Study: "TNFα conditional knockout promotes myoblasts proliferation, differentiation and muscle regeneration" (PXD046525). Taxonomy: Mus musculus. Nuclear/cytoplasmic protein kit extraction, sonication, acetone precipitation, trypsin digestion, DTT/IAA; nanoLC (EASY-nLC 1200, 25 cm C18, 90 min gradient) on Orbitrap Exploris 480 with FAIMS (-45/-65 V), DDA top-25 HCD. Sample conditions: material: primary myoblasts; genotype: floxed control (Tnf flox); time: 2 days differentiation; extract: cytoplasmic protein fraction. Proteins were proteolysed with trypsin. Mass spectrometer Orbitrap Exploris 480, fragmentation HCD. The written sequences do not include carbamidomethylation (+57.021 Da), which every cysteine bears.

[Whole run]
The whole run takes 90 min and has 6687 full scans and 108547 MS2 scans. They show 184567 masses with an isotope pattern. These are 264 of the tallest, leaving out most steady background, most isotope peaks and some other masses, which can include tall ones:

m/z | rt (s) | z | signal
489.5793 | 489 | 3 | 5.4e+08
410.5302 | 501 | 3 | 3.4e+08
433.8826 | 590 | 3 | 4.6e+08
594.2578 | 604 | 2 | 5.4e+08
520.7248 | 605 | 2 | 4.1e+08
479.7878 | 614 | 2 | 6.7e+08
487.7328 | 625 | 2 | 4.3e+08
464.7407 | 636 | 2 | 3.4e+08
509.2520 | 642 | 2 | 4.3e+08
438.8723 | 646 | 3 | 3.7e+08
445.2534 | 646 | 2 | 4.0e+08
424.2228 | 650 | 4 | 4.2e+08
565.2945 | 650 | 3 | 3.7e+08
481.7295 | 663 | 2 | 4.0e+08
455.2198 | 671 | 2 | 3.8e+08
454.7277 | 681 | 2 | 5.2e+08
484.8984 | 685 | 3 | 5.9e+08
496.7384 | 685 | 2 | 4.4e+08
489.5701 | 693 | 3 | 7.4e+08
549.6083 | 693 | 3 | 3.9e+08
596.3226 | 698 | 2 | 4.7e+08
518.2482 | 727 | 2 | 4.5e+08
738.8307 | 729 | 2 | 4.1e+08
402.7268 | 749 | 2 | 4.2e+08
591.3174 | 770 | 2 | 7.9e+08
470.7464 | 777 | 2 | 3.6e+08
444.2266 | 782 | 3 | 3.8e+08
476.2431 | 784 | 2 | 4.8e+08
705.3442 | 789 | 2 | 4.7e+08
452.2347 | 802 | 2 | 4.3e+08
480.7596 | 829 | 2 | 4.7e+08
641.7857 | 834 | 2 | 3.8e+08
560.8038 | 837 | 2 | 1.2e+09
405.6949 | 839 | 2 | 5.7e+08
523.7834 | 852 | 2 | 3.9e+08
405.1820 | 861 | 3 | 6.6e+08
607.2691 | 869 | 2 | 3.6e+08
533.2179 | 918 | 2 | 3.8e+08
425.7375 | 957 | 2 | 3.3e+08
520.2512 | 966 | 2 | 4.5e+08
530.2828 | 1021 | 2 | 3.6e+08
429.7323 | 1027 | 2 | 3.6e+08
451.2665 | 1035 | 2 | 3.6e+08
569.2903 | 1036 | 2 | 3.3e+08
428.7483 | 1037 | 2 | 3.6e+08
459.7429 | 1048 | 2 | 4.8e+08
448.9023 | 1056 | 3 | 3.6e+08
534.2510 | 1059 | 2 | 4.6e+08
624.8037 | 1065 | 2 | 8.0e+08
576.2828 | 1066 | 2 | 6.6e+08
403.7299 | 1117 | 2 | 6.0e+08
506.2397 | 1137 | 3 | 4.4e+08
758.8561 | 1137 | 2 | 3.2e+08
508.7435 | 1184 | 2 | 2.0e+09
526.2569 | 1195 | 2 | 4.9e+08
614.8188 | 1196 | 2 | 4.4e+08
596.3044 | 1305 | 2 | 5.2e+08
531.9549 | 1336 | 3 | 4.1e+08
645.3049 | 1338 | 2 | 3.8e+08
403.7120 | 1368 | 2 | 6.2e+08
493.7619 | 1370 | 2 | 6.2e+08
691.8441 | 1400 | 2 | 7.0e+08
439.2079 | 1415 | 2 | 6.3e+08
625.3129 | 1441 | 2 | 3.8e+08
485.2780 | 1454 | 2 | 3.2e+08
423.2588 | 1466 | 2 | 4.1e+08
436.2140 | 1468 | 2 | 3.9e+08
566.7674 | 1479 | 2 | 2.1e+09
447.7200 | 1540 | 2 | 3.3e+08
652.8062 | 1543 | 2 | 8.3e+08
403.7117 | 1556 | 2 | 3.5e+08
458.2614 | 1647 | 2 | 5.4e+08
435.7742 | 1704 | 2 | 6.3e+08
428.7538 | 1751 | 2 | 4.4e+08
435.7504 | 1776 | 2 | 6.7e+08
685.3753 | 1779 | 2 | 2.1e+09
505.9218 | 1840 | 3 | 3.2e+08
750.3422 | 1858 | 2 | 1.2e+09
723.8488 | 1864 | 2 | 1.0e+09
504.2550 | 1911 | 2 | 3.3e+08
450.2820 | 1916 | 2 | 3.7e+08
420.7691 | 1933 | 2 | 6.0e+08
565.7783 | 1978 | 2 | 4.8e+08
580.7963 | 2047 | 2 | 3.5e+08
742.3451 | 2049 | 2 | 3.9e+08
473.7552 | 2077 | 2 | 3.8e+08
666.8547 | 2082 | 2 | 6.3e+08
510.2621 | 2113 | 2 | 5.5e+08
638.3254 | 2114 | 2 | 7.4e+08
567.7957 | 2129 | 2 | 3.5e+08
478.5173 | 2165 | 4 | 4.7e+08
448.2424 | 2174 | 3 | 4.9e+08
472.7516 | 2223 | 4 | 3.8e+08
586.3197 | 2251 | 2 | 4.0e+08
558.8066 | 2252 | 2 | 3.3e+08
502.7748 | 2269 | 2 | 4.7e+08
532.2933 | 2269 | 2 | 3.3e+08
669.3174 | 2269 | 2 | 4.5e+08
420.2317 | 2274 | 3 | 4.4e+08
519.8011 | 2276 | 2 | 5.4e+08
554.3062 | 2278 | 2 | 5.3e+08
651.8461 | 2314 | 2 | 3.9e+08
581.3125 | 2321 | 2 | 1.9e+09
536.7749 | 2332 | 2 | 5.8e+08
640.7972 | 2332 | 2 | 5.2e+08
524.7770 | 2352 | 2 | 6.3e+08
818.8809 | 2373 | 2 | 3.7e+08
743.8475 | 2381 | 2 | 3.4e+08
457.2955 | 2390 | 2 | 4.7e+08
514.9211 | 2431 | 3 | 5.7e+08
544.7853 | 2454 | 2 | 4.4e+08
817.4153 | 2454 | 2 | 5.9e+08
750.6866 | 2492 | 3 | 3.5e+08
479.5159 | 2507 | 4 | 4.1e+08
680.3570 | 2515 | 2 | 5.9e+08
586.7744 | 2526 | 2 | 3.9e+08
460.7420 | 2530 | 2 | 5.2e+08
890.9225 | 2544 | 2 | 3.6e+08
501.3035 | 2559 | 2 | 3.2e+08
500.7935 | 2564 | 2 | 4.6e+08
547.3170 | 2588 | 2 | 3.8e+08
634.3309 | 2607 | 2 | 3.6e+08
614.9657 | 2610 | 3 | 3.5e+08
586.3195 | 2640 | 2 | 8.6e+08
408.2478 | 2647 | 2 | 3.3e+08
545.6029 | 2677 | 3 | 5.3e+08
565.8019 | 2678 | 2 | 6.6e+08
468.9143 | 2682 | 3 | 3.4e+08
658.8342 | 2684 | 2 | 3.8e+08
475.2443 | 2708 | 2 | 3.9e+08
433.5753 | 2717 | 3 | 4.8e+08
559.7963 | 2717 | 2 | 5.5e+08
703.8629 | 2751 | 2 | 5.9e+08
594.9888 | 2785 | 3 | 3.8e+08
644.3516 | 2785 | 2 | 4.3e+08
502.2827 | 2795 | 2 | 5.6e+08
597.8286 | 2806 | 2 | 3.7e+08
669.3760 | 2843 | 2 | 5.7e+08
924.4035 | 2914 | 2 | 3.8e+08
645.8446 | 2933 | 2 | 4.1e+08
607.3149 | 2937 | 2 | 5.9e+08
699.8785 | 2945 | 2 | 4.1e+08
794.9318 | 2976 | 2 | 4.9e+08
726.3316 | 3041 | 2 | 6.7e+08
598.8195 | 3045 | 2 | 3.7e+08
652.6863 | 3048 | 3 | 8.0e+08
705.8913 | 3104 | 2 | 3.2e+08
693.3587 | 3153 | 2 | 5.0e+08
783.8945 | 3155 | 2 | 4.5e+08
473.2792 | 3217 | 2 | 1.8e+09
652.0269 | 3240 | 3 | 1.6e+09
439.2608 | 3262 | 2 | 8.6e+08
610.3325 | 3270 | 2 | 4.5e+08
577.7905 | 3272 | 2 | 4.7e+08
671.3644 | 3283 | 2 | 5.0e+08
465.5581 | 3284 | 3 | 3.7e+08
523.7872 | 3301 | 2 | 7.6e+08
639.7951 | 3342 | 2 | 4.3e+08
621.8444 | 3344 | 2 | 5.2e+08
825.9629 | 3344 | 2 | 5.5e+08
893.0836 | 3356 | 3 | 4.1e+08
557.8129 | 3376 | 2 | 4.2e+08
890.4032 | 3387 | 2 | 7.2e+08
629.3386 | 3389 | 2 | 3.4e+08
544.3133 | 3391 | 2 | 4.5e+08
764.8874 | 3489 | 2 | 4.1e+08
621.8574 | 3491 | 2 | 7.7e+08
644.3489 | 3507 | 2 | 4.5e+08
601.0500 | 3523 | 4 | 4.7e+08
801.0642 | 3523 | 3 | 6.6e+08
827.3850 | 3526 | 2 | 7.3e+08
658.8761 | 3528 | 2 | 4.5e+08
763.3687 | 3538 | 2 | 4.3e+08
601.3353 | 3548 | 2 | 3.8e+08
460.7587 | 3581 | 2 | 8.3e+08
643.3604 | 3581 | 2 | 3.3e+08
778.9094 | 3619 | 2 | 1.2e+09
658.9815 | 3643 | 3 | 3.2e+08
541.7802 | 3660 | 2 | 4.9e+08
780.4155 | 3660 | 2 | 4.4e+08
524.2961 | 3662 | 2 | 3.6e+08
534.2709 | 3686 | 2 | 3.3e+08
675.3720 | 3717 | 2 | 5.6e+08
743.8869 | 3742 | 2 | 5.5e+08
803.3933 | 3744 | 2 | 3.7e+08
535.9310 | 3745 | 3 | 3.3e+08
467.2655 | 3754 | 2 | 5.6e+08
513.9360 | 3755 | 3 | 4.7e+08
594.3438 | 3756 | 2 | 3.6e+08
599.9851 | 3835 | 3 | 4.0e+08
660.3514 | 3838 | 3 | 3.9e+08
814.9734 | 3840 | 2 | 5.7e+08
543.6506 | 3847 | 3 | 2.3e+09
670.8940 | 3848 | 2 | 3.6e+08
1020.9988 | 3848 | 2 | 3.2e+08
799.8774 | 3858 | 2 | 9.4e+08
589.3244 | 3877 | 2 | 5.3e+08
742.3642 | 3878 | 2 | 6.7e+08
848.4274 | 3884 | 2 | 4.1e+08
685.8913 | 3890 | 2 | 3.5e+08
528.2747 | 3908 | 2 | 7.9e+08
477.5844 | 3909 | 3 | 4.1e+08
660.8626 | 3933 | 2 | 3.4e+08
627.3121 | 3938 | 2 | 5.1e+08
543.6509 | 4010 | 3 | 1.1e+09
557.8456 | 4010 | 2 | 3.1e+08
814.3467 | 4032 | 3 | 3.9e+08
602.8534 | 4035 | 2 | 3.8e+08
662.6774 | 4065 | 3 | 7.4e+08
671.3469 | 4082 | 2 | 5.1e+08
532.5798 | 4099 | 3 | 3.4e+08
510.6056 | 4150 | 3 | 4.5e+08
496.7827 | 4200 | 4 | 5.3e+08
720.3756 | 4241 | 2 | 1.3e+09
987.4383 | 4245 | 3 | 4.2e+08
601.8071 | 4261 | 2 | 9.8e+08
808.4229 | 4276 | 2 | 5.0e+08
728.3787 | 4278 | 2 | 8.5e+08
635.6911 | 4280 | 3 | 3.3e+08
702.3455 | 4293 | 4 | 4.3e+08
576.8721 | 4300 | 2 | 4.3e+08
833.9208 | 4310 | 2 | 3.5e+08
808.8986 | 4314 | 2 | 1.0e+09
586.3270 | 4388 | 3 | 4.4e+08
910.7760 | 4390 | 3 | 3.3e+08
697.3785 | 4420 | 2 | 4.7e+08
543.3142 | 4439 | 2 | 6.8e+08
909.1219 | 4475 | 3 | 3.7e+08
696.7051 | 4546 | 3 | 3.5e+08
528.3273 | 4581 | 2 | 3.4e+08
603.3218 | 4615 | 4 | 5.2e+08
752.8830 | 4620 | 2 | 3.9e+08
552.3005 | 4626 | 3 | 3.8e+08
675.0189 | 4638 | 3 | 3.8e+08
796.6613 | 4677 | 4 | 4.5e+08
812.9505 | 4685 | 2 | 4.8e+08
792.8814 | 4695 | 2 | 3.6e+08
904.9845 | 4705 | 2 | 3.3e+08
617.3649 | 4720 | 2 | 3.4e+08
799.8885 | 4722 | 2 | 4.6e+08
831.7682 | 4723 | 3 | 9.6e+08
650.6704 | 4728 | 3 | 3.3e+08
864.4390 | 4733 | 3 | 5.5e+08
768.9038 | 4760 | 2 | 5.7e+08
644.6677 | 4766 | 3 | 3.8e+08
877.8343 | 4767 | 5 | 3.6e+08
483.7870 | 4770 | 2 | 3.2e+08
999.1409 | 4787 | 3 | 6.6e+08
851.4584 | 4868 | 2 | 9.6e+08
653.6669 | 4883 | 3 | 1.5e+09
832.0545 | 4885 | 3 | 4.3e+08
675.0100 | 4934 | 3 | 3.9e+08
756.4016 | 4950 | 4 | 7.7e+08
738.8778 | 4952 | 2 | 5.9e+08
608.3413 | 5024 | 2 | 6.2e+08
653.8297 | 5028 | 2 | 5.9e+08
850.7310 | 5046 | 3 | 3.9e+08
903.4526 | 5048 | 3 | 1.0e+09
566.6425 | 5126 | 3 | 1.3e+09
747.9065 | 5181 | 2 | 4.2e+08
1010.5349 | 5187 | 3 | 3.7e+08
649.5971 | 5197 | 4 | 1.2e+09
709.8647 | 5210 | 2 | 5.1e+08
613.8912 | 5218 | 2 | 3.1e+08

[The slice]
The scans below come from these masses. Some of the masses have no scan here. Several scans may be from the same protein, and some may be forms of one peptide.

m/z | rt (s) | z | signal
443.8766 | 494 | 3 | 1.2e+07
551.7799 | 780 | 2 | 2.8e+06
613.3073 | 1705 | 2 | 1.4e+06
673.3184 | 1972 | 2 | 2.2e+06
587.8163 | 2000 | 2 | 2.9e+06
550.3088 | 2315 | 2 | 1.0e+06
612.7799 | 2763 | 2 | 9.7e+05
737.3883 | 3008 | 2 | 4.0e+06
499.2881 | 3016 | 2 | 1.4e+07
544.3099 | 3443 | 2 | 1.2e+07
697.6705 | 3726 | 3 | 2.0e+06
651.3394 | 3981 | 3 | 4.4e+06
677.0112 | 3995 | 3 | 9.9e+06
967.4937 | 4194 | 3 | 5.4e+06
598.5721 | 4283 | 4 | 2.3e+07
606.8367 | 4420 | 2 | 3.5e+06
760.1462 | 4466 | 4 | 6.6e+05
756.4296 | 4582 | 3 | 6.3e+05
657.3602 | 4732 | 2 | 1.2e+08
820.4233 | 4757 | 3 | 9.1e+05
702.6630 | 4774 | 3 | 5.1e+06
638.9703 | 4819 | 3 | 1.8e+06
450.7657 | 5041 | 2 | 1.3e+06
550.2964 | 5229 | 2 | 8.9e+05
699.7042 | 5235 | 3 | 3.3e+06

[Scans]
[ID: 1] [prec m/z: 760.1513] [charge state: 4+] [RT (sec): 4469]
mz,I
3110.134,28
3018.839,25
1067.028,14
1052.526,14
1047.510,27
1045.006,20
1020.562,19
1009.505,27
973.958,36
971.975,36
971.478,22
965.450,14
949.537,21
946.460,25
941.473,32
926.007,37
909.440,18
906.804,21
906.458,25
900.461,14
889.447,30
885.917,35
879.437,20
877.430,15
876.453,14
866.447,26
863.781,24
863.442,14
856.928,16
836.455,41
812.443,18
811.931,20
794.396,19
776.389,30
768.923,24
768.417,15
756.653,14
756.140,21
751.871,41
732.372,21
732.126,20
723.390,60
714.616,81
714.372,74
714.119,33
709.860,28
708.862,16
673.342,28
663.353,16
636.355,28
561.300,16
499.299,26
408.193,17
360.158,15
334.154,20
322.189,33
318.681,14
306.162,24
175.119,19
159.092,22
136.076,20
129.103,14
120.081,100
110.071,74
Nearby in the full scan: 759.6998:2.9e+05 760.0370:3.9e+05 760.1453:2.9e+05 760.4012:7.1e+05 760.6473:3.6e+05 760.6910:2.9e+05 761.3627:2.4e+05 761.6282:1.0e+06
Interpretation: LAHQSWALLHEESPLNN[Deamidated]FLLSHGPGIR
Conf.: 55%
Alternative assignments: LAHQSWALLHEESPLN[Deamidated]NFLLSHGPGIR, 45%
Too few site-determining ions to place the modification firmly.
Protein: GDP-fucose protein O-fucosyltransferase 4 (Fut11, Q8BHC9)
Fragment matches for the first candidate: 175.119 is y_1, 499.299 is y_5, 636.355 is y_6, 318.681 is y_6^2, 723.390 is y_7, 663.353 is y_12^2, 768.417 is y_14^2, 811.931 is y_15^2, 876.453 is y_16^2, 1009.505 is y_18^2, 673.342 is y_18^3, 863.442 is y_23^3, 714.119 is y_25^4, 322.189 is b_3, 794.396 is b_7, 1020.562 is b_9, 751.871 is b_13^2, 856.928 is b_15^2, 971.478 is b_17^2, 1045.006 is b_18^2, 776.389 is b_7-18, 110.071 is imm. H, 120.081 is imm. F, 159.092 is imm. W, 714.372 is y_25^4 isotope, 768.923 is y_14^2 isotope, 863.781 is y_23^3 isotope, 971.975 is b_17^2 isotope

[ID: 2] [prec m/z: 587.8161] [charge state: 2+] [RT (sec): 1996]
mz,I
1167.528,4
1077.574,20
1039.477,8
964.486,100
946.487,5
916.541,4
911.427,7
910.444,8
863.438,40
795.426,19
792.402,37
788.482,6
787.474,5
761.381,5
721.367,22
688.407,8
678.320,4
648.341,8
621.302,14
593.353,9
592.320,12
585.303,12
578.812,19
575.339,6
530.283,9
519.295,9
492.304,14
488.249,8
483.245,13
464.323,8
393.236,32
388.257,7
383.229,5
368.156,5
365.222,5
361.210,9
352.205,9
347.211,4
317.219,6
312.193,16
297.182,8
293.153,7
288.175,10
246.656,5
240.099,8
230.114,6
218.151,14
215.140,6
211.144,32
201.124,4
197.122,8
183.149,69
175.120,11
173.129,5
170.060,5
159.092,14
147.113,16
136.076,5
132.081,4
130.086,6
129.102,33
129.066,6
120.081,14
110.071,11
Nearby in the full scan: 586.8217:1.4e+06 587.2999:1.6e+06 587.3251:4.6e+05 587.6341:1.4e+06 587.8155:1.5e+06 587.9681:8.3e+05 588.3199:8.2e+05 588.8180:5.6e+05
Interpretation: PLTAAEQAAFR
Conf.: 99%
Alternative assignments: none
Protein: Serine/threonine-protein kinase N1 (Pkn1, P70268)
Fragment matches: 175.120 is y_1, 592.320 is y_5, 721.367 is y_6, 792.402 is y_7, 863.438 is y_8, 964.486 is y_9, 1077.574 is y_10, 211.144 is b_2, 312.193 is b_3, 383.229 is b_4, 946.487 is y_9-18, 530.283 is y_10-18^2, 365.222 is b_4-18, 183.149 is a_2, 578.812 is precursor-18^2, 215.140 is internal LT, 120.081 is imm. F

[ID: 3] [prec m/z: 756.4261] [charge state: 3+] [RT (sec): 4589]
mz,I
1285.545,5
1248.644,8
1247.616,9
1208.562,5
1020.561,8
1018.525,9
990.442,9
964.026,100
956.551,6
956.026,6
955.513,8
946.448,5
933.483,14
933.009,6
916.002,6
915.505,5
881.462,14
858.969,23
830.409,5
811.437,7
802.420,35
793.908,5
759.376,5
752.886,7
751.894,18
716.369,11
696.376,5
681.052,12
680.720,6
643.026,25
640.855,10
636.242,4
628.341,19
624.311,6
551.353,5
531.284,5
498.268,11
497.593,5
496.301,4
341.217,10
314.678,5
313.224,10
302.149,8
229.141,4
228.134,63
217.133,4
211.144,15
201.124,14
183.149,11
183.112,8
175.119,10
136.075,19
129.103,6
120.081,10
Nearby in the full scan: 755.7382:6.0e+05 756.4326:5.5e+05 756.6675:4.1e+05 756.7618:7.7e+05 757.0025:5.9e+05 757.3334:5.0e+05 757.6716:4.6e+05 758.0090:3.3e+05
Interpretation: AGVLPLLTAAITQHGQHADVVR
Conf.: 99%
Alternative assignments: none
Protein: Armadillo repeat-containing protein 6 (Armc6, Q8BNU0)
Fragment matches: 175.119 is y_1, 696.376 is y_6, 881.462 is y_8, 1018.525 is y_9, 1247.616 is y_11, 624.311 is y_11^2, 716.369 is y_13^2, 751.894 is y_14^2, 802.420 is y_15^2, 858.969 is y_16^2, 915.505 is y_17^2, 964.026 is y_18^2, 1020.561 is y_19^2, 680.720 is y_19^3, 228.134 is b_3, 341.217 is b_4, 551.353 is b_6, 793.908 is y_15-17^2, 955.513 is y_18-17^2, 313.224 is a_4, 183.149 is internal LP-28, 211.144 is internal LP, 681.052 is y_19^3 isotope, 916.002 is y_17^2 isotope
Probable second peptide in the scan: VQYLEDTDPFACANFPEPR/3 at m/z 757.02, with 498.268 is y_4, 759.376 is y_6, 830.409 is y_7, 990.442 is y_8

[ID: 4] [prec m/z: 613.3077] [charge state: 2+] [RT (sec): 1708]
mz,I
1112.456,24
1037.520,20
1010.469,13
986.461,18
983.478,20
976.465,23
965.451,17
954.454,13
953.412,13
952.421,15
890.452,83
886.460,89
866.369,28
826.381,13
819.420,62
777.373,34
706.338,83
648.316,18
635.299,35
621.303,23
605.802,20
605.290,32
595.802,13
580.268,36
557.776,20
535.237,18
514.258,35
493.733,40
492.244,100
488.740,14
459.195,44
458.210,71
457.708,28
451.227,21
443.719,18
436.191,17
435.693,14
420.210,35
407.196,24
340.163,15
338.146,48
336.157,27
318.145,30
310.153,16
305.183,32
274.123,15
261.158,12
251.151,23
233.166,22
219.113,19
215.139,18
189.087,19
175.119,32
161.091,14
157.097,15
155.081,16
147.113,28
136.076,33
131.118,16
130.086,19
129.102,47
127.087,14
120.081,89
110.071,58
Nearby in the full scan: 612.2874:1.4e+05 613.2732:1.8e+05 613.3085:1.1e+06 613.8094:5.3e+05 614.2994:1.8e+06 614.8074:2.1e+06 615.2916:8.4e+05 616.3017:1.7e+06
Interpretation: STFALATDQGSK
Conf.: 99%
Alternative assignments: none
Protein: Ragulator complex protein LAMTOR3 (Lamtor3, O88653)
Fragment matches: 147.113 is y_1, 635.299 is y_6, 706.338 is y_7, 819.420 is y_8, 890.452 is y_9, 1037.520 is y_10, 189.087 is b_2, 336.157 is b_3, 407.196 is b_4, 129.102 is y_1-18, 130.086 is y_1-17, 318.145 is b_3-18, 161.091 is a_2, 120.081 is imm. F

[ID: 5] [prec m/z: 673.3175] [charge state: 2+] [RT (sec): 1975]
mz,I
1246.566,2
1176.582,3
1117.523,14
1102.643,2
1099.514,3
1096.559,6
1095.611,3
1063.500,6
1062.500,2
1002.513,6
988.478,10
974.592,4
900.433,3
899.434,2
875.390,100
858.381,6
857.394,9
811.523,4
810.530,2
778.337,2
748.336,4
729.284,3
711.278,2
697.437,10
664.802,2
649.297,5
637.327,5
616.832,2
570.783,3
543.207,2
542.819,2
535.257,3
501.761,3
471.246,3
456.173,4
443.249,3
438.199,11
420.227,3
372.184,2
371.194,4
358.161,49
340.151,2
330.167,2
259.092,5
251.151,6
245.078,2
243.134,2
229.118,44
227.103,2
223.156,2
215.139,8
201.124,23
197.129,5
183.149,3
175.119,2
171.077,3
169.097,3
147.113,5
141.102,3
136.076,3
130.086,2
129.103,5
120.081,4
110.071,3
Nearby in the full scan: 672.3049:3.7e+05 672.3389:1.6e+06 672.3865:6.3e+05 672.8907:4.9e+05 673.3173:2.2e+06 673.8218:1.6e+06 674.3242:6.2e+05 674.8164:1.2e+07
Interpretation: VEEIPENDSWK
Conf.: 99%
Alternative assignments: none
Protein: GDP-fucose protein O-fucosyltransferase 4 (Fut11, Q8BHC9)
Fragment matches: 147.113 is y_1, 420.227 is y_3, 535.257 is y_4, 649.297 is y_5, 778.337 is y_6, 875.390 is y_7, 438.199 is y_7^2, 988.478 is y_8, 1117.523 is y_9, 1246.566 is y_10, 229.118 is b_2, 358.161 is b_3, 471.246 is b_4, 129.103 is y_1-18, 130.086 is y_1-17, 857.394 is y_7-18, 1099.514 is y_9-18, 340.151 is b_3-18, 201.124 is a_2, 330.167 is a_3, 443.249 is a_4, 664.802 is precursor-17^2, 215.139 is internal EI-28, 227.103 is internal PE, 243.134 is internal EI, 259.092 is internal EE, 456.173 is internal PEND, 543.207 is internal PENDS, 729.284 is internal PENDSW

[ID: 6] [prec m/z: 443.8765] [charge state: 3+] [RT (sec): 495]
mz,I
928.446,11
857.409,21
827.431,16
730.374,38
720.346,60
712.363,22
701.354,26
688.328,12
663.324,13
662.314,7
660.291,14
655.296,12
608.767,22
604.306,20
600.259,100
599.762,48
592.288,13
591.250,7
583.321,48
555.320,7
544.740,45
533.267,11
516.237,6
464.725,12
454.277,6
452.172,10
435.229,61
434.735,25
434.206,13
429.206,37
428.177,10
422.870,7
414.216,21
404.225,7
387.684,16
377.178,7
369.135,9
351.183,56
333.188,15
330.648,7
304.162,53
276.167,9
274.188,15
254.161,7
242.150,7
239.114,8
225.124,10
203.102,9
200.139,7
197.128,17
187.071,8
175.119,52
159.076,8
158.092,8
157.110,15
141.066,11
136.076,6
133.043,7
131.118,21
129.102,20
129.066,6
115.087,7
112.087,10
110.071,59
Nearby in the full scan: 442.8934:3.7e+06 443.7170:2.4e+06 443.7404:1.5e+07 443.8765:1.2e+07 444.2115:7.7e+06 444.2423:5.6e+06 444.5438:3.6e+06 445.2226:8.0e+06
Interpretation: IQCAHGACVASR
Conf.: 99%
Alternative assignments: none
Protein: GDP-fucose protein O-fucosyltransferase 4 (Fut11, Q8BHC9)
Fragment matches: 175.119 is y_1, 333.188 is y_3, 592.288 is y_5, 663.324 is y_6, 720.346 is y_7, 857.409 is y_8, 429.206 is y_8^2, 928.446 is y_9, 464.725 is y_9^2, 544.740 is y_10^2, 608.767 is y_11^2, 242.150 is b_2, 157.110 is y_1-18, 158.092 is y_1-17, 599.762 is y_11-18^2, 600.259 is y_11-17^2, 225.124 is b_2-17, 129.066 is internal GA, 141.066 is internal AS-18, 159.076 is internal AS, 369.135 is internal CAH, 110.071 is imm. H, 112.087 is imm. R-17, 133.043 is imm. C(cam)

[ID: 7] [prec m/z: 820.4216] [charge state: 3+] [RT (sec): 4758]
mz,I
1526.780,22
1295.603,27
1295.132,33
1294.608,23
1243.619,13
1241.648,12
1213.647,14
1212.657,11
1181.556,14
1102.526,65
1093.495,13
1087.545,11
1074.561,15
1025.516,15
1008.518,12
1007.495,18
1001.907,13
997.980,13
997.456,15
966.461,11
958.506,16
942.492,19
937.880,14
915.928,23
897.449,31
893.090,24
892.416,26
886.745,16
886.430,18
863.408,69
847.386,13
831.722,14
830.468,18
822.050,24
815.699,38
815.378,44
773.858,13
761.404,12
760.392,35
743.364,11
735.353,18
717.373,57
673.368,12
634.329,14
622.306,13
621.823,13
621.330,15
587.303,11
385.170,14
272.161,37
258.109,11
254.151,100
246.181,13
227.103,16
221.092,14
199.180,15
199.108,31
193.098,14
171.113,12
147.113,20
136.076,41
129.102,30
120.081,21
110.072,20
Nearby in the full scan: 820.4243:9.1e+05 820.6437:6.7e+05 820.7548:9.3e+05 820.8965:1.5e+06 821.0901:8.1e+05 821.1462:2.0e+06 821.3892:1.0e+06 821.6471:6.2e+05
Interpretation: SSTGLMDIKPVGWEQIGGLEDVK
Conf.: 90%
Alternative assignments: none
Protein: ATPase family gene 2 protein homolog B (Afg2b, A0A7N9VSG0)
Fragment matches: 147.113 is y_1, 246.181 is y_2, 717.373 is y_7, 830.468 is y_8, 958.506 is y_9, 1087.545 is y_10, 1526.780 is y_14, 129.102 is y_1-18, 258.109 is b_3-18
Probable second peptide in the scan: GTLIGYSPEGTPLYHFMGDAFQHSSQSVPR/4 at m/z 820.65, with 272.161 is b_3, 760.392 is y_7, 897.449 is y_8, 1243.619 is y_11

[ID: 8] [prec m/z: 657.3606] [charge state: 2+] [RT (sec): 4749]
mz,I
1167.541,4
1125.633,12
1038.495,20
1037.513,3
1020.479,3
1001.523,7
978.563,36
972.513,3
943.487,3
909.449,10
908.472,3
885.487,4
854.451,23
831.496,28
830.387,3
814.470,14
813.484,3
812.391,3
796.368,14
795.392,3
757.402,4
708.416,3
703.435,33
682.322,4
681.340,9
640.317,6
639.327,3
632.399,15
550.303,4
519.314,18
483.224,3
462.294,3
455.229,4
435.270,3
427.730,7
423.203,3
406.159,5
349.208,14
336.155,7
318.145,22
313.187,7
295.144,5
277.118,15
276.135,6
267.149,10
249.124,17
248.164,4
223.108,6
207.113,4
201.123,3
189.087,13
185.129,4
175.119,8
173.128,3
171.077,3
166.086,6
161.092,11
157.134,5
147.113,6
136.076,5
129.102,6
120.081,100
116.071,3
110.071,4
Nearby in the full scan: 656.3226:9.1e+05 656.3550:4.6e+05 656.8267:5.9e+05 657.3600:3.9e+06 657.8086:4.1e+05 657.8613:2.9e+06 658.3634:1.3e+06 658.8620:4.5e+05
Interpretation: TSFFQALGITTK
Conf.: 99%
Alternative assignments: none
Protein: Large ribosomal subunit protein uL10 (Rplp0, P14869)
Fragment matches: 147.113 is y_1, 248.164 is y_2, 349.208 is y_3, 462.294 is y_4, 519.314 is y_5, 632.399 is y_6, 703.435 is y_7, 831.496 is y_8, 978.563 is y_9, 1125.633 is y_10, 189.087 is b_2, 336.155 is b_3, 483.224 is b_4, 682.322 is b_6, 129.102 is y_1-18, 813.484 is y_8-18, 814.470 is y_8-17, 171.077 is b_2-18, 318.145 is b_3-18, 161.092 is a_2, 455.229 is a_4, 157.134 is internal AL-28, 185.129 is internal AL, 267.149 is internal FF-28, 276.135 is internal FQ, 295.144 is internal FF, 313.187 is internal QAL, 423.203 is internal FFQ, 120.081 is imm. F

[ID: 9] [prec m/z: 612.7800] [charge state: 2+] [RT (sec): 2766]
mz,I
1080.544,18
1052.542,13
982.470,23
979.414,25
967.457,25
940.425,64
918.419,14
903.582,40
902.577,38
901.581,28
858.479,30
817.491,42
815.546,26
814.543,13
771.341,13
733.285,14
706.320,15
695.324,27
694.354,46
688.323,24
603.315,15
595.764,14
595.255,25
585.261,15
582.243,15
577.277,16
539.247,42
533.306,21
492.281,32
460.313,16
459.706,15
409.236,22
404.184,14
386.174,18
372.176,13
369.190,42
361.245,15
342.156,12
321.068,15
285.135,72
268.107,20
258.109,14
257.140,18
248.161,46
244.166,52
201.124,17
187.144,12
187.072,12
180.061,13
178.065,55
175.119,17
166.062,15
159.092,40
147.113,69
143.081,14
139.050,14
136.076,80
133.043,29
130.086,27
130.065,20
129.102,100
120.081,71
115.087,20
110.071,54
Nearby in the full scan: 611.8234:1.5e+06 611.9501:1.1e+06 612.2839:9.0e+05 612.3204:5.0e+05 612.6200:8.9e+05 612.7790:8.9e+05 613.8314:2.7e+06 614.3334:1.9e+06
Interpretation: FHGMEMPFTK
Conf.: 99%
Alternative assignments: none
Protein: Choline/ethanolamine kinase (Chkb, O55229)
Fragment matches: 147.113 is y_1, 248.161 is y_2, 492.281 is y_4, 940.425 is y_8, 539.247 is y_9^2, 285.135 is b_2, 342.156 is b_3, 733.285 is b_6, 129.102 is y_1-18, 130.086 is y_1-17, 257.140 is a_2, 110.071 is imm. H, 120.081 is imm. F

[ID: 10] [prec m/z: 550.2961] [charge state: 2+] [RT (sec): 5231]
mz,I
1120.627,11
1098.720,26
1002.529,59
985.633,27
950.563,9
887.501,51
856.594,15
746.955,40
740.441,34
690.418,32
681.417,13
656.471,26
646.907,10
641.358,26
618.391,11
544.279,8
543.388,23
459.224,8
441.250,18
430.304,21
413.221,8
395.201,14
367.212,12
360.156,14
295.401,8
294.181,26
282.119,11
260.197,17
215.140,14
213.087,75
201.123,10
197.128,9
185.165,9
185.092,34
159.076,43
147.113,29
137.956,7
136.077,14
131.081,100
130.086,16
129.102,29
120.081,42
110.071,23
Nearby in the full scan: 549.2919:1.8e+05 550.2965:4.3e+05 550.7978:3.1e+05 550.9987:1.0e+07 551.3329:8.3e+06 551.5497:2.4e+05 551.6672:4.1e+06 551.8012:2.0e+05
Interpretation: PDFVSLFFK
Conf.: 99%
Alternative assignments: none
Protein: Dimethylaniline monooxygenase [N-oxide-forming] 2 (Fmo2, Q8K2I3)
Fragment matches: 147.113 is y_1, 294.181 is y_2, 441.250 is y_3, 740.441 is y_6, 887.501 is y_7, 1002.529 is y_8, 213.087 is b_2, 360.156 is b_3, 459.224 is b_4, 129.102 is y_1-18, 130.086 is y_1-17, 185.092 is a_2, 201.123 is internal SL, 120.081 is imm. F

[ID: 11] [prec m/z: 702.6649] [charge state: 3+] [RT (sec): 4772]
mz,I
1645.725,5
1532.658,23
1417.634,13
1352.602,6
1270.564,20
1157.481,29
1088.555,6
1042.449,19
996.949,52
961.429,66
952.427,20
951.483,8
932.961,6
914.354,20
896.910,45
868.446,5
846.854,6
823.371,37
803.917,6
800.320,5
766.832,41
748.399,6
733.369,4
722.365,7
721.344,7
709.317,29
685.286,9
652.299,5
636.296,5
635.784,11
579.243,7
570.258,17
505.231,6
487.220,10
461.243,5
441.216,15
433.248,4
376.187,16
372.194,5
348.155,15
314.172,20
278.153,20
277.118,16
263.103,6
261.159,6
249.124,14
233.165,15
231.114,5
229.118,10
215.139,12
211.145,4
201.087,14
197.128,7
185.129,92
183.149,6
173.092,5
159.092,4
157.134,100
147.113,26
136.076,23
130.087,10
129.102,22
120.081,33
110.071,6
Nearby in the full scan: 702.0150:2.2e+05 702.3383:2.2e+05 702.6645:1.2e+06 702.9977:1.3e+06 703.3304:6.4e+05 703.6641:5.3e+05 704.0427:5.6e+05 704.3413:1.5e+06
Interpretation: LAEFIDFLDKNDDEYMK
Conf.: 99%
Alternative assignments: none
Protein: GDP-fucose protein O-fucosyltransferase 4 (Fut11, Q8BHC9)
Fragment matches: 147.113 is y_1, 278.153 is y_2, 441.216 is y_3, 570.258 is y_4, 685.286 is y_5, 800.320 is y_6, 914.354 is y_7, 1042.449 is y_8, 1157.481 is y_9, 579.243 is y_9^2, 1270.564 is y_10, 635.784 is y_10^2, 1417.634 is y_11, 709.317 is y_11^2, 1532.658 is y_12, 766.832 is y_12^2, 823.371 is y_13^2, 896.910 is y_14^2, 961.429 is y_15^2, 996.949 is y_16^2, 185.129 is b_2, 314.172 is b_3, 461.243 is b_4, 129.102 is y_1-18, 130.087 is y_1-17, 277.118 is y_4-17^2, 952.427 is y_15-18^2, 157.134 is a_2, 433.248 is a_4, 173.092 is internal AE-28, 201.087 is internal AE, 229.118 is internal ID, 233.165 is internal FI-28, 261.159 is internal FI, 263.103 is internal DF, 348.155 is internal AEF, 376.187 is internal FID, 505.231 is internal EFID, 120.081 is imm. F, 136.076 is imm. Y

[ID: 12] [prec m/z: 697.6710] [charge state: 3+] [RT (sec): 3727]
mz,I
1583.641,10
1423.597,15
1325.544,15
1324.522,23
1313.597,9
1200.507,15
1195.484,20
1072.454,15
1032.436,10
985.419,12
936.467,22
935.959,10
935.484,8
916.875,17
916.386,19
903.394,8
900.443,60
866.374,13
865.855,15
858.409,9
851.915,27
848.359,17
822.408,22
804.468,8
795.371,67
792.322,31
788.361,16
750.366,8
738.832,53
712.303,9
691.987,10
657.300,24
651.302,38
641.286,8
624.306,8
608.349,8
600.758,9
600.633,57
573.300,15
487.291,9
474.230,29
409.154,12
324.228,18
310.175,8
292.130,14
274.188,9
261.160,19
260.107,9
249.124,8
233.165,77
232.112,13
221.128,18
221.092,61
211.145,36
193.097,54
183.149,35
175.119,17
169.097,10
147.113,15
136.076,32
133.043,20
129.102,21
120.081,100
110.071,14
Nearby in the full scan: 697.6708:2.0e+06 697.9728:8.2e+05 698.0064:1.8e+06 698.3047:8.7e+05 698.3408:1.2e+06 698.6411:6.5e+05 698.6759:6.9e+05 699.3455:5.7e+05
Interpretation: GYAPLLYLQSHCDVPSDR
Conf.: 99%
Alternative assignments: none
Protein: GDP-fucose protein O-fucosyltransferase 4 (Fut11, Q8BHC9)
Fragment matches: 175.119 is y_1, 474.230 is y_4, 573.300 is y_5, 848.359 is y_7, 985.419 is y_8, 1072.454 is y_9, 1200.507 is y_10, 600.758 is y_10^2, 1313.597 is y_11, 657.300 is y_11^2, 738.832 is y_12^2, 795.371 is y_13^2, 851.915 is y_14^2, 900.443 is y_15^2, 600.633 is y_15^3, 935.959 is y_16^2, 624.306 is y_16^3, 221.092 is b_2, 292.130 is b_3, 193.097 is a_2, 324.228 is internal PLL, 487.291 is internal PLLY, 110.071 is imm. H, 133.043 is imm. C(cam), 136.076 is imm. Y, 936.467 is y_16^2 isotope

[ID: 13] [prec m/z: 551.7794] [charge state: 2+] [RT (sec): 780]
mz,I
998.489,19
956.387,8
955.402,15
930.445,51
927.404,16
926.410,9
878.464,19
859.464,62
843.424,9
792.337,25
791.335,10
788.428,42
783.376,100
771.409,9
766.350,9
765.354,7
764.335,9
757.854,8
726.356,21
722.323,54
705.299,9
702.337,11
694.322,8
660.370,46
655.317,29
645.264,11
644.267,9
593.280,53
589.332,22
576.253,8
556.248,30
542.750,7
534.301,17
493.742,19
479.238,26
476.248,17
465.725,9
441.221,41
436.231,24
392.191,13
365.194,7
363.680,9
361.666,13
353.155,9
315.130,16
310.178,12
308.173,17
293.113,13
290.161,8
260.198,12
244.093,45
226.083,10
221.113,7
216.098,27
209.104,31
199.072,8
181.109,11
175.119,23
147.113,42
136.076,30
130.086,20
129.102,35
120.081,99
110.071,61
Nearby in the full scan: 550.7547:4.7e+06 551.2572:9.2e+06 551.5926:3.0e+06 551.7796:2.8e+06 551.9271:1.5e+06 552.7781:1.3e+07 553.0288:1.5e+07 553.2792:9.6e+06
Interpretation: NEAQAIETAR
Conf.: 99%
Alternative assignments: none
Protein: Ubiquitin-conjugating enzyme E2 N (Ube2n, P61089)
Fragment matches: 175.119 is y_1, 476.248 is y_4, 589.332 is y_5, 660.370 is y_6, 788.428 is y_7, 859.464 is y_8, 244.093 is b_2, 315.130 is b_3, 771.409 is y_7-17, 226.083 is b_2-18, 216.098 is a_2

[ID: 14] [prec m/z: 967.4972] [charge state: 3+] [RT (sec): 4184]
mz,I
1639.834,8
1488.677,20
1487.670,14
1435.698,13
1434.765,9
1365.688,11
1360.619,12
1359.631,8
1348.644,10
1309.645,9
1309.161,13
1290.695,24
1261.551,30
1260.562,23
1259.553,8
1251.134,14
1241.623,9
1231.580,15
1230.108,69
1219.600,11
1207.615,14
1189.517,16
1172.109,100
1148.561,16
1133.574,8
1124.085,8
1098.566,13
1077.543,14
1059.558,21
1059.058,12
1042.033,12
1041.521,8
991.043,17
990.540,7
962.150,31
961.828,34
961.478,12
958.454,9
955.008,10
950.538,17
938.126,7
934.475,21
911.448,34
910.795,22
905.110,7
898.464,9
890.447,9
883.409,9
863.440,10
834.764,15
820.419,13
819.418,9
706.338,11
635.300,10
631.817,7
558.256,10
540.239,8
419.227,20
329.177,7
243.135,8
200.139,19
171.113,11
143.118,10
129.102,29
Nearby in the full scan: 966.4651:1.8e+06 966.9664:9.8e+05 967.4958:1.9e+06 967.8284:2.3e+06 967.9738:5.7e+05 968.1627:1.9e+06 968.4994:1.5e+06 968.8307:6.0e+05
Against scan 4, the neutral mass is about 1674.87 Da heavier. Recurring here: scan 4's y_6, y_7, y_8 and y_9.
Interpretation: VANDSAPEHALRPGFLSTFALATDQGSK
Conf.: 90%
Alternative assignments: none
Protein: Ragulator complex protein LAMTOR3 (Lamtor3, O88653)
Fragment matches: 419.227 is y_4, 635.300 is y_6, 706.338 is y_7, 819.418 is y_8, 890.447 is y_9, 1639.834 is y_16, 820.419 is y_16^2, 898.464 is y_17^2, 955.008 is y_18^2, 990.540 is y_19^2, 1059.058 is y_20^2, 1172.109 is y_22^2, 1207.615 is y_23^2, 1251.134 is y_24^2, 1365.688 is y_26^2, 171.113 is b_2, 558.256 is b_6, 1041.521 is b_20^2, 1133.574 is b_22^2, 1241.623 is b_24^2, 129.102 is y_1-18, 540.239 is b_6-18, 143.118 is a_2, 961.478 is precursor-18^3, 961.828 is precursor-17^3, 991.043 is y_19^2 isotope, 1059.558 is y_20^2 isotope

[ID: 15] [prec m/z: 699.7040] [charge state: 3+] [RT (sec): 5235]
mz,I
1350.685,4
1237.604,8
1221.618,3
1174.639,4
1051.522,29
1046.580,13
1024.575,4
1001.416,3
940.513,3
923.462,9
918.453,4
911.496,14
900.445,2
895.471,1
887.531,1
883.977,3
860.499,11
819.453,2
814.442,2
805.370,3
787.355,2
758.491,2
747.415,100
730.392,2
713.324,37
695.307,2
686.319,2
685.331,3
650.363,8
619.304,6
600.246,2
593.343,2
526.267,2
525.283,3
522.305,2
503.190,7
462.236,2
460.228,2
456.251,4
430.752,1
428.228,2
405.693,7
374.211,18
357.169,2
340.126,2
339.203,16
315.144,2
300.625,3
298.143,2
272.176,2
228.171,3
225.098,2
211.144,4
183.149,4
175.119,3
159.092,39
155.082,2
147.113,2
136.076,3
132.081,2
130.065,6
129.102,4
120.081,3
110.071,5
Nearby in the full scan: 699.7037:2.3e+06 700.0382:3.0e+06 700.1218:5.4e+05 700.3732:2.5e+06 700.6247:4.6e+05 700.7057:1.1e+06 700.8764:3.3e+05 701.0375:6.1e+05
Interpretation: HSDYPLPLQWLPGAAYLR
Conf.: 99%
Alternative assignments: none
Protein: GDP-fucose protein O-fucosyltransferase 4 (Fut11, Q8BHC9)
Fragment matches: 175.119 is y_1, 522.305 is y_4, 593.343 is y_5, 650.363 is y_6, 747.415 is y_7, 374.211 is y_7^2, 860.499 is y_8, 430.752 is y_8^2, 1046.580 is y_9, 1174.639 is y_10, 225.098 is b_2, 340.126 is b_3, 503.190 is b_4, 600.246 is b_5, 300.625 is b_5^2, 713.324 is b_6, 357.169 is b_6^2, 405.693 is b_7^2, 923.462 is b_8, 462.236 is b_8^2, 1051.522 is b_9, 526.267 is b_9^2, 1237.604 is b_10, 619.304 is b_10^2, 1350.685 is b_11, 730.392 is y_7-17, 685.331 is a_6, 895.471 is a_8, 155.082 is internal PG, 183.149 is internal PL-28, 211.144 is internal PL, 315.144 is internal QW, 339.203 is internal PLQ, 428.228 is internal LQW, 525.283 is internal PLQW, 110.071 is imm. H, 136.076 is imm. Y, 159.092 is imm. W

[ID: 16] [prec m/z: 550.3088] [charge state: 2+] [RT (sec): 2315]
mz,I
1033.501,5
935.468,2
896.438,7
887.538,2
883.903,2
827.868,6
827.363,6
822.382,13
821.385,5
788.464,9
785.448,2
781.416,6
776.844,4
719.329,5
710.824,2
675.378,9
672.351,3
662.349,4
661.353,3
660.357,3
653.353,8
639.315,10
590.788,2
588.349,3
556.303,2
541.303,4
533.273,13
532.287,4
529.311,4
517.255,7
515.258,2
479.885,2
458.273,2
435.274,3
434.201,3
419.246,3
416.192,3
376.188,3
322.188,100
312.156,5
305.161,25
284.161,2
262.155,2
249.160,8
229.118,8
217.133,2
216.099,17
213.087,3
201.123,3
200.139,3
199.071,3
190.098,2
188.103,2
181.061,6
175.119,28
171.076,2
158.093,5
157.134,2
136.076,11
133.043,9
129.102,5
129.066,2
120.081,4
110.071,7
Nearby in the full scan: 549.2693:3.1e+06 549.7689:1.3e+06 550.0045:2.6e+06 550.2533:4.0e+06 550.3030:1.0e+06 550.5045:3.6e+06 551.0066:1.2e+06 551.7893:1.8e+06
Interpretation: DPVLSGAIATR
Conf.: 99%
Alternative assignments: none
Protein: Choline/ethanolamine kinase (Chkb, O55229)
Fragment matches: 175.119 is y_1, 588.349 is y_6, 675.378 is y_7, 788.464 is y_8, 887.538 is y_9, 213.087 is b_2, 312.156 is b_3, 158.093 is y_1-17, 284.161 is a_3, 541.303 is precursor-18^2
Probable second peptide in the scan: SQTNLTDCPFHDQPHLMR/4 at m/z 550.00, with 216.099 is b_2, 419.246 is y_3, 556.303 is y_4, 653.353 is y_5, 781.416 is y_6, 896.438 is y_7, 1033.501 is y_8

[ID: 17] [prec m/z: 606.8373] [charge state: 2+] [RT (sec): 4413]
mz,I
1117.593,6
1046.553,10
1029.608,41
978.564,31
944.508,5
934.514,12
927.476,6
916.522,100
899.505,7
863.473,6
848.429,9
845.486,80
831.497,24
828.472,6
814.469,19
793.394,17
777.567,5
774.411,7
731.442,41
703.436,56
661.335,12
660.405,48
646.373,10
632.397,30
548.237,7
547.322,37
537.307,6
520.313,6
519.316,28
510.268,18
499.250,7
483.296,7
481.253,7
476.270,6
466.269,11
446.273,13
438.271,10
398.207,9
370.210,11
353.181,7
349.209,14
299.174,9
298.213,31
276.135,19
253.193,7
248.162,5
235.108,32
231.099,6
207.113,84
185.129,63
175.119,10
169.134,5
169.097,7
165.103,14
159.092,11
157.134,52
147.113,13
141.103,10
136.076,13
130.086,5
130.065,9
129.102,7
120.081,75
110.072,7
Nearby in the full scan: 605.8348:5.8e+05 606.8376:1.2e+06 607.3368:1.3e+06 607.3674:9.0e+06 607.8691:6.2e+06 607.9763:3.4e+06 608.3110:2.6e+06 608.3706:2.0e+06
Compared with scan 8, the neutral mass is about 101.05 Da lighter. Shared peaks include scan 8's y_1, y_2, y_3, y_5, y_6, y_7, y_8 and y_9. Shifted by that mass: that scan's b_3 to 235.108 (b_2 here).
Interpretation: SFFQALGITTK
Conf.: 99%
Alternative assignments: none
Protein: Large ribosomal subunit protein uL10 (Rplp0, P14869)
Fragment matches: 147.113 is y_1, 248.162 is y_2, 349.209 is y_3, 519.316 is y_5, 632.397 is y_6, 703.436 is y_7, 831.497 is y_8, 978.564 is y_9, 235.108 is b_2, 129.102 is y_1-18, 130.086 is y_1-17, 814.469 is y_8-17, 207.113 is a_2, 370.210 is internal QALG, 120.081 is imm. F

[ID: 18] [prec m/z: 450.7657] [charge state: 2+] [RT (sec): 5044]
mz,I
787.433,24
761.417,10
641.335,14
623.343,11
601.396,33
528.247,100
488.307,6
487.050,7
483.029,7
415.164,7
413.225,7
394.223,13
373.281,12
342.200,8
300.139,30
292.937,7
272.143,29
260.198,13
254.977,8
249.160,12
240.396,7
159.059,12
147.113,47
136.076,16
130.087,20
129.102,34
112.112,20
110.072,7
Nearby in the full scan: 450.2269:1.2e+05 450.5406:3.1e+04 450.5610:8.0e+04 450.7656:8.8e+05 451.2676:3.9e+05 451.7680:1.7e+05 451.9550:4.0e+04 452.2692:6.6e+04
Interpretation: [Delta:H(2)C(2)]-ICLDILK
Conf.: 85%
Alternative assignments: none of these, 15%
Protein: Ubiquitin-conjugating enzyme E2 N (Ube2n, P61089) (or a close relative)
Fragment matches: 147.113 is y_1, 260.198 is y_2, 373.281 is y_3, 488.307 is y_4, 601.396 is y_5, 761.417 is y_6, 300.139 is b_2, 413.225 is b_3, 528.247 is b_4, 641.335 is b_5, 129.102 is y_1-18, 130.087 is y_1-17, 112.112 is a_1, 272.143 is a_2, 342.200 is internal LDI

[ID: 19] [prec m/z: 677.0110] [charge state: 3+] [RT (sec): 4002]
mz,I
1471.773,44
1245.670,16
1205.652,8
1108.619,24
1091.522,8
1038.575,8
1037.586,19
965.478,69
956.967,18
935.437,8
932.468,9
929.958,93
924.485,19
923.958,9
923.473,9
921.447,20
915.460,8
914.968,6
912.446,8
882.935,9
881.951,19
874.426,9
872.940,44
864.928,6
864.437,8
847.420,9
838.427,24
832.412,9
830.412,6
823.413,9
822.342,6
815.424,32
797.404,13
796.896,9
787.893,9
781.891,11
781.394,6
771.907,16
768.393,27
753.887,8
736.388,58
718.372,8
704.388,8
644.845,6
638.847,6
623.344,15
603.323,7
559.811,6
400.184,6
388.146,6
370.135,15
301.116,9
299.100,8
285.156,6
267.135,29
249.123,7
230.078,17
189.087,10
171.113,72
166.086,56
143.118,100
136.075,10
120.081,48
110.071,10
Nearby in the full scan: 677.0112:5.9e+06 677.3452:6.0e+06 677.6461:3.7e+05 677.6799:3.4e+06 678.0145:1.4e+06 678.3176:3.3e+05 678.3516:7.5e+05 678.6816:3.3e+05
Against scan 14, this peptide measures about 871.46 Da lighter. Recurring here: scan 14's b_2. Shifted by that mass, divided by the ion's charge: scan 14's y_16 to 768.393 (y_7 here), y_20^2 to 623.344 (y_11^2 here), y_22^2 to 736.388 (y_13^2 here), y_24^2 to 815.424 (y_15^2 here), y_26^2 to 929.958 (y_17^2 here).
Interpretation: VANDSAPEHALRPGFLSTF
Conf.: 99%
Alternative assignments: none
Protein: Ragulator complex protein LAMTOR3 (Lamtor3, O88653)
Fragment matches: 166.086 is y_1, 267.135 is y_2, 768.393 is y_7, 924.485 is y_8, 1037.586 is y_9, 1108.619 is y_10, 1245.670 is y_11, 623.344 is y_11^2, 1471.773 is y_13, 736.388 is y_13^2, 771.907 is y_14^2, 815.424 is y_15^2, 872.940 is y_16^2, 929.958 is y_17^2, 965.478 is y_18^2, 171.113 is b_2, 285.156 is b_3, 400.184 is b_4, 781.891 is b_15^2, 838.427 is b_16^2, 881.951 is b_17^2, 932.468 is b_18^2, 249.123 is y_2-18, 921.447 is y_17-17^2, 956.967 is y_18-17^2, 923.473 is b_18-18^2, 923.958 is b_18-17^2, 143.118 is a_2, 189.087 is internal ST, 230.078 is internal ND, 301.116 is internal AND, 388.146 is internal ANDS, 704.388 is internal PEHALR, 110.071 is imm. H, 120.081 is imm. F

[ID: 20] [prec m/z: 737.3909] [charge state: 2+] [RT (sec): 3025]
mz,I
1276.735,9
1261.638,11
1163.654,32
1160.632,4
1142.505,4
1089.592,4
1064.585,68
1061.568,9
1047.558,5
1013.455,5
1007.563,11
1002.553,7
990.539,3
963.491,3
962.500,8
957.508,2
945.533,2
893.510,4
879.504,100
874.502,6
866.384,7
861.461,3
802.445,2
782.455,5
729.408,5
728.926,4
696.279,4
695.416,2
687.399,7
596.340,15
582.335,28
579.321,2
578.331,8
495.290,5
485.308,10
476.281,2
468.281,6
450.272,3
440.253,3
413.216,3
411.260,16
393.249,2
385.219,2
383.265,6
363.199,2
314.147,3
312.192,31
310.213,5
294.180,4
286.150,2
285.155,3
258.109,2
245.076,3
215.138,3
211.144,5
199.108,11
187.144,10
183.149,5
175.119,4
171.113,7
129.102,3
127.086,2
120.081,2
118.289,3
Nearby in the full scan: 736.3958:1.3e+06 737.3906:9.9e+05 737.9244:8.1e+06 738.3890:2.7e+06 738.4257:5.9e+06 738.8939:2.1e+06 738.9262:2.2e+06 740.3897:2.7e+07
Interpretation: GAGGAVVTACEQLLK
Conf.: 90%
Alternative assignments: none
Protein: Trimeric intracellular cation channel type B (Tmem38b, Q9DAV9)
Fragment matches: 962.500 is y_8, 1061.568 is y_9, 1160.632 is y_10, 314.147 is b_5, 413.216 is b_6, 129.102 is y_1-18, 286.150 is a_5, 385.219 is a_6
Probable second peptide in the scan: TPIVGQPSIPGGPVR/2 at m/z 737.93, with 175.119 is y_1, 199.108 is b_2, 312.192 is b_3, 411.260 is b_4, 468.281 is b_5, 582.335 is y_6, 596.340 is b_6, 782.455 is y_8, 879.504 is y_9, 893.510 is b_9, 1007.563 is y_10, 1064.585 is y_11, 1163.654 is y_12, 1276.735 is y_13

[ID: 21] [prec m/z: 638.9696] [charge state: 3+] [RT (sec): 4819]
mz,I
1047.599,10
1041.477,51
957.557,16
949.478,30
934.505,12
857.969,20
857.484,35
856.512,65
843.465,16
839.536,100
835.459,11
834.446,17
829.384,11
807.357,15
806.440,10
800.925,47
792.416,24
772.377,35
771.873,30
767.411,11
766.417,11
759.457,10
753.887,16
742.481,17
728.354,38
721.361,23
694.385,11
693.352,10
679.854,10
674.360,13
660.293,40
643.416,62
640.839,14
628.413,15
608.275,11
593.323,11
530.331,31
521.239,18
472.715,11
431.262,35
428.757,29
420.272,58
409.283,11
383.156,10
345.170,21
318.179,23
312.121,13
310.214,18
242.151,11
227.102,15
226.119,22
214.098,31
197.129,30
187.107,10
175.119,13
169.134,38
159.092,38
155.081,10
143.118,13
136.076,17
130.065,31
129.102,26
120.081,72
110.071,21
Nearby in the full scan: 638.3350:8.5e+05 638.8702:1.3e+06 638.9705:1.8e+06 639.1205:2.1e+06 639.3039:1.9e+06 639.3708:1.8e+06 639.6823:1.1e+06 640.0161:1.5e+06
Interpretation: WWSPGLFPHFPGDSER
Conf.: 90%
Alternative assignments: none
Protein: GDP-fucose protein O-fucosyltransferase 4 (Fut11, Q8BHC9)
Fragment matches: 175.119 is y_1, 660.293 is y_6, 807.357 is y_7, 472.715 is y_8^2, 1041.477 is y_9, 521.239 is y_9^2, 728.354 is y_13^2, 771.873 is y_14^2, 345.170 is a_2, 318.179 is internal GLF, 110.071 is imm. H, 120.081 is imm. F, 159.092 is imm. W, 772.377 is y_14^2 isotope

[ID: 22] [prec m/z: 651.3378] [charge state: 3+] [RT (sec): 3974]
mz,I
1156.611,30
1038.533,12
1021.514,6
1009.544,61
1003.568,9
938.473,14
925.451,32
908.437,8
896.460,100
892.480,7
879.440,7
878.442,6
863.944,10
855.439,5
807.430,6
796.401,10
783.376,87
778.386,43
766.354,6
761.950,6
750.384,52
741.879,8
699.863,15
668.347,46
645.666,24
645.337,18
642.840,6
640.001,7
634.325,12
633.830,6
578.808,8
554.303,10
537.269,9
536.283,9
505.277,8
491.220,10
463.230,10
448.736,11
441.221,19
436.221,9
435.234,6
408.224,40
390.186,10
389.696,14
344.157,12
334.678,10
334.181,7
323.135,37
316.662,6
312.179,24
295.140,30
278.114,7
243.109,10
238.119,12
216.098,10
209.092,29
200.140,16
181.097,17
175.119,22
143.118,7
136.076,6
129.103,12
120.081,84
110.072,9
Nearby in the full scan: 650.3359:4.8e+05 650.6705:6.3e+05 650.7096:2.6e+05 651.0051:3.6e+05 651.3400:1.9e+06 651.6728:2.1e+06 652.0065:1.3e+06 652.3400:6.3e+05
Interpretation: QPGGITNQFLLDNLEHR
Conf.: 99%
Alternative assignments: none
Protein: GDP-fucose protein O-fucosyltransferase 4 (Fut11, Q8BHC9)
Fragment matches: 175.119 is y_1, 312.179 is y_2, 441.221 is y_3, 334.678 is y_5^2, 783.376 is y_6, 896.460 is y_7, 448.736 is y_7^2, 1009.544 is y_8, 505.277 is y_8^2, 1156.611 is y_9, 578.808 is y_9^2, 642.840 is y_10^2, 699.863 is y_11^2, 750.384 is y_12^2, 863.944 is y_15^2, 668.347 is b_7, 796.401 is b_8, 766.354 is y_6-17, 878.442 is y_7-18, 879.440 is y_7-17, 633.830 is y_10-18^2, 634.325 is y_10-17^2, 741.879 is y_12-17^2, 855.439 is y_15-17^2, 209.092 is b_2-17, 323.135 is b_4-17, 435.234 is b_5-18, 436.221 is b_5-17, 536.283 is b_6-18, 537.269 is b_6-17, 778.386 is b_8-18, 925.451 is b_9-18, 1038.533 is b_10-18, 645.337 is precursor-18^3, 645.666 is precursor-17^3, 216.098 is internal TN, 243.109 is internal NQ, 344.157 is internal TNQ, 110.072 is imm. H, 120.081 is imm. F

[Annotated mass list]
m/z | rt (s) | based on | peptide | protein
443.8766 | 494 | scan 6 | IQCAHGACVASR | Fut11
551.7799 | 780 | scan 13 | NEAQAIETAR | Ube2n
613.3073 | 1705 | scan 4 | STFALATDQGSK | Lamtor3
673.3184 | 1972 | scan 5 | VEEIPENDSWK | Fut11
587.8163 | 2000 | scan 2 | PLTAAEQAAFR | Pkn1
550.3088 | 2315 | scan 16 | DPVLSGAIATR | Chkb
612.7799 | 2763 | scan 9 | FHGMEMPFTK | Chkb
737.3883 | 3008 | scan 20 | GAGGAVVTACEQLLK | Tmem38b
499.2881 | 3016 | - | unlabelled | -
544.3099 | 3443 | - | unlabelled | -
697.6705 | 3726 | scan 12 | GYAPLLYLQSHCDVPSDR | Fut11
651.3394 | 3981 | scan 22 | QPGGITNQFLLDNLEHR | Fut11
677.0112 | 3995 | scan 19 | VANDSAPEHALRPGFLSTF | Lamtor3
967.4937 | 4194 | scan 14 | VANDSAPEHALRPGFLSTFALATDQGSK | Lamtor3
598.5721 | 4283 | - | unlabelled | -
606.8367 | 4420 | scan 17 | SFFQALGITTK | Rplp0
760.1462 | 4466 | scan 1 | LAHQSWALLHEESPLNN[Deamidated]FLLSHGPGIR (site uncertain) | Fut11
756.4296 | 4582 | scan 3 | AGVLPLLTAAITQHGQHADVVR | Armc6
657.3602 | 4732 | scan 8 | TSFFQALGITTK | Rplp0
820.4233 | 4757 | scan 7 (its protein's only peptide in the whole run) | SSTGLMDIKPVGWEQIGGLEDVK | Afg2b (rests on one peptide)
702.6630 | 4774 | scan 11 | LAEFIDFLDKNDDEYMK | Fut11
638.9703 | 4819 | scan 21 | WWSPGLFPHFPGDSER | Fut11
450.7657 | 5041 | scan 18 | [Delta:H(2)C(2)]-ICLDILK | Ube2n (or a close relative)
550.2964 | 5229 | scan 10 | PDFVSLFFK | Fmo2
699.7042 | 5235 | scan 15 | HSDYPLPLQWLPGAAYLR | Fut11

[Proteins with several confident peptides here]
- Scans 1, 5, 6, 11, 12, 15, 21 and 22: 8 peptides of GDP-fucose protein O-fucosyltransferase 4 (Fut11, Q8BHC9). These scans cover residues 76-103, 133-159, 170-187, 203-220, 329-345, 351-367 and 433-443 of its 489 residues.
- Scans 4, 14 and 19: 3 peptides of Ragulator complex protein LAMTOR3 (Lamtor3, O88653). These scans cover residues 35-62 of its 124 residues.
- Scans 8 and 17: 2 peptides of Large ribosomal subunit protein uL10 (Rplp0, P14869). These scans cover residues 135-146 of its 317 residues.
- Scans 9 and 16: 2 peptides of Choline/ethanolamine kinase (Chkb, O55229). These scans cover residues 160-170 and 174-183 of its 394 residues.
- Scans 13 and 18: 2 peptides of Ubiquitin-conjugating enzyme E2 N (Ube2n, P61089). These scans cover residues 86-92 and 132-141 of its 152 residues. 1 of the peptides could also come from a close relative.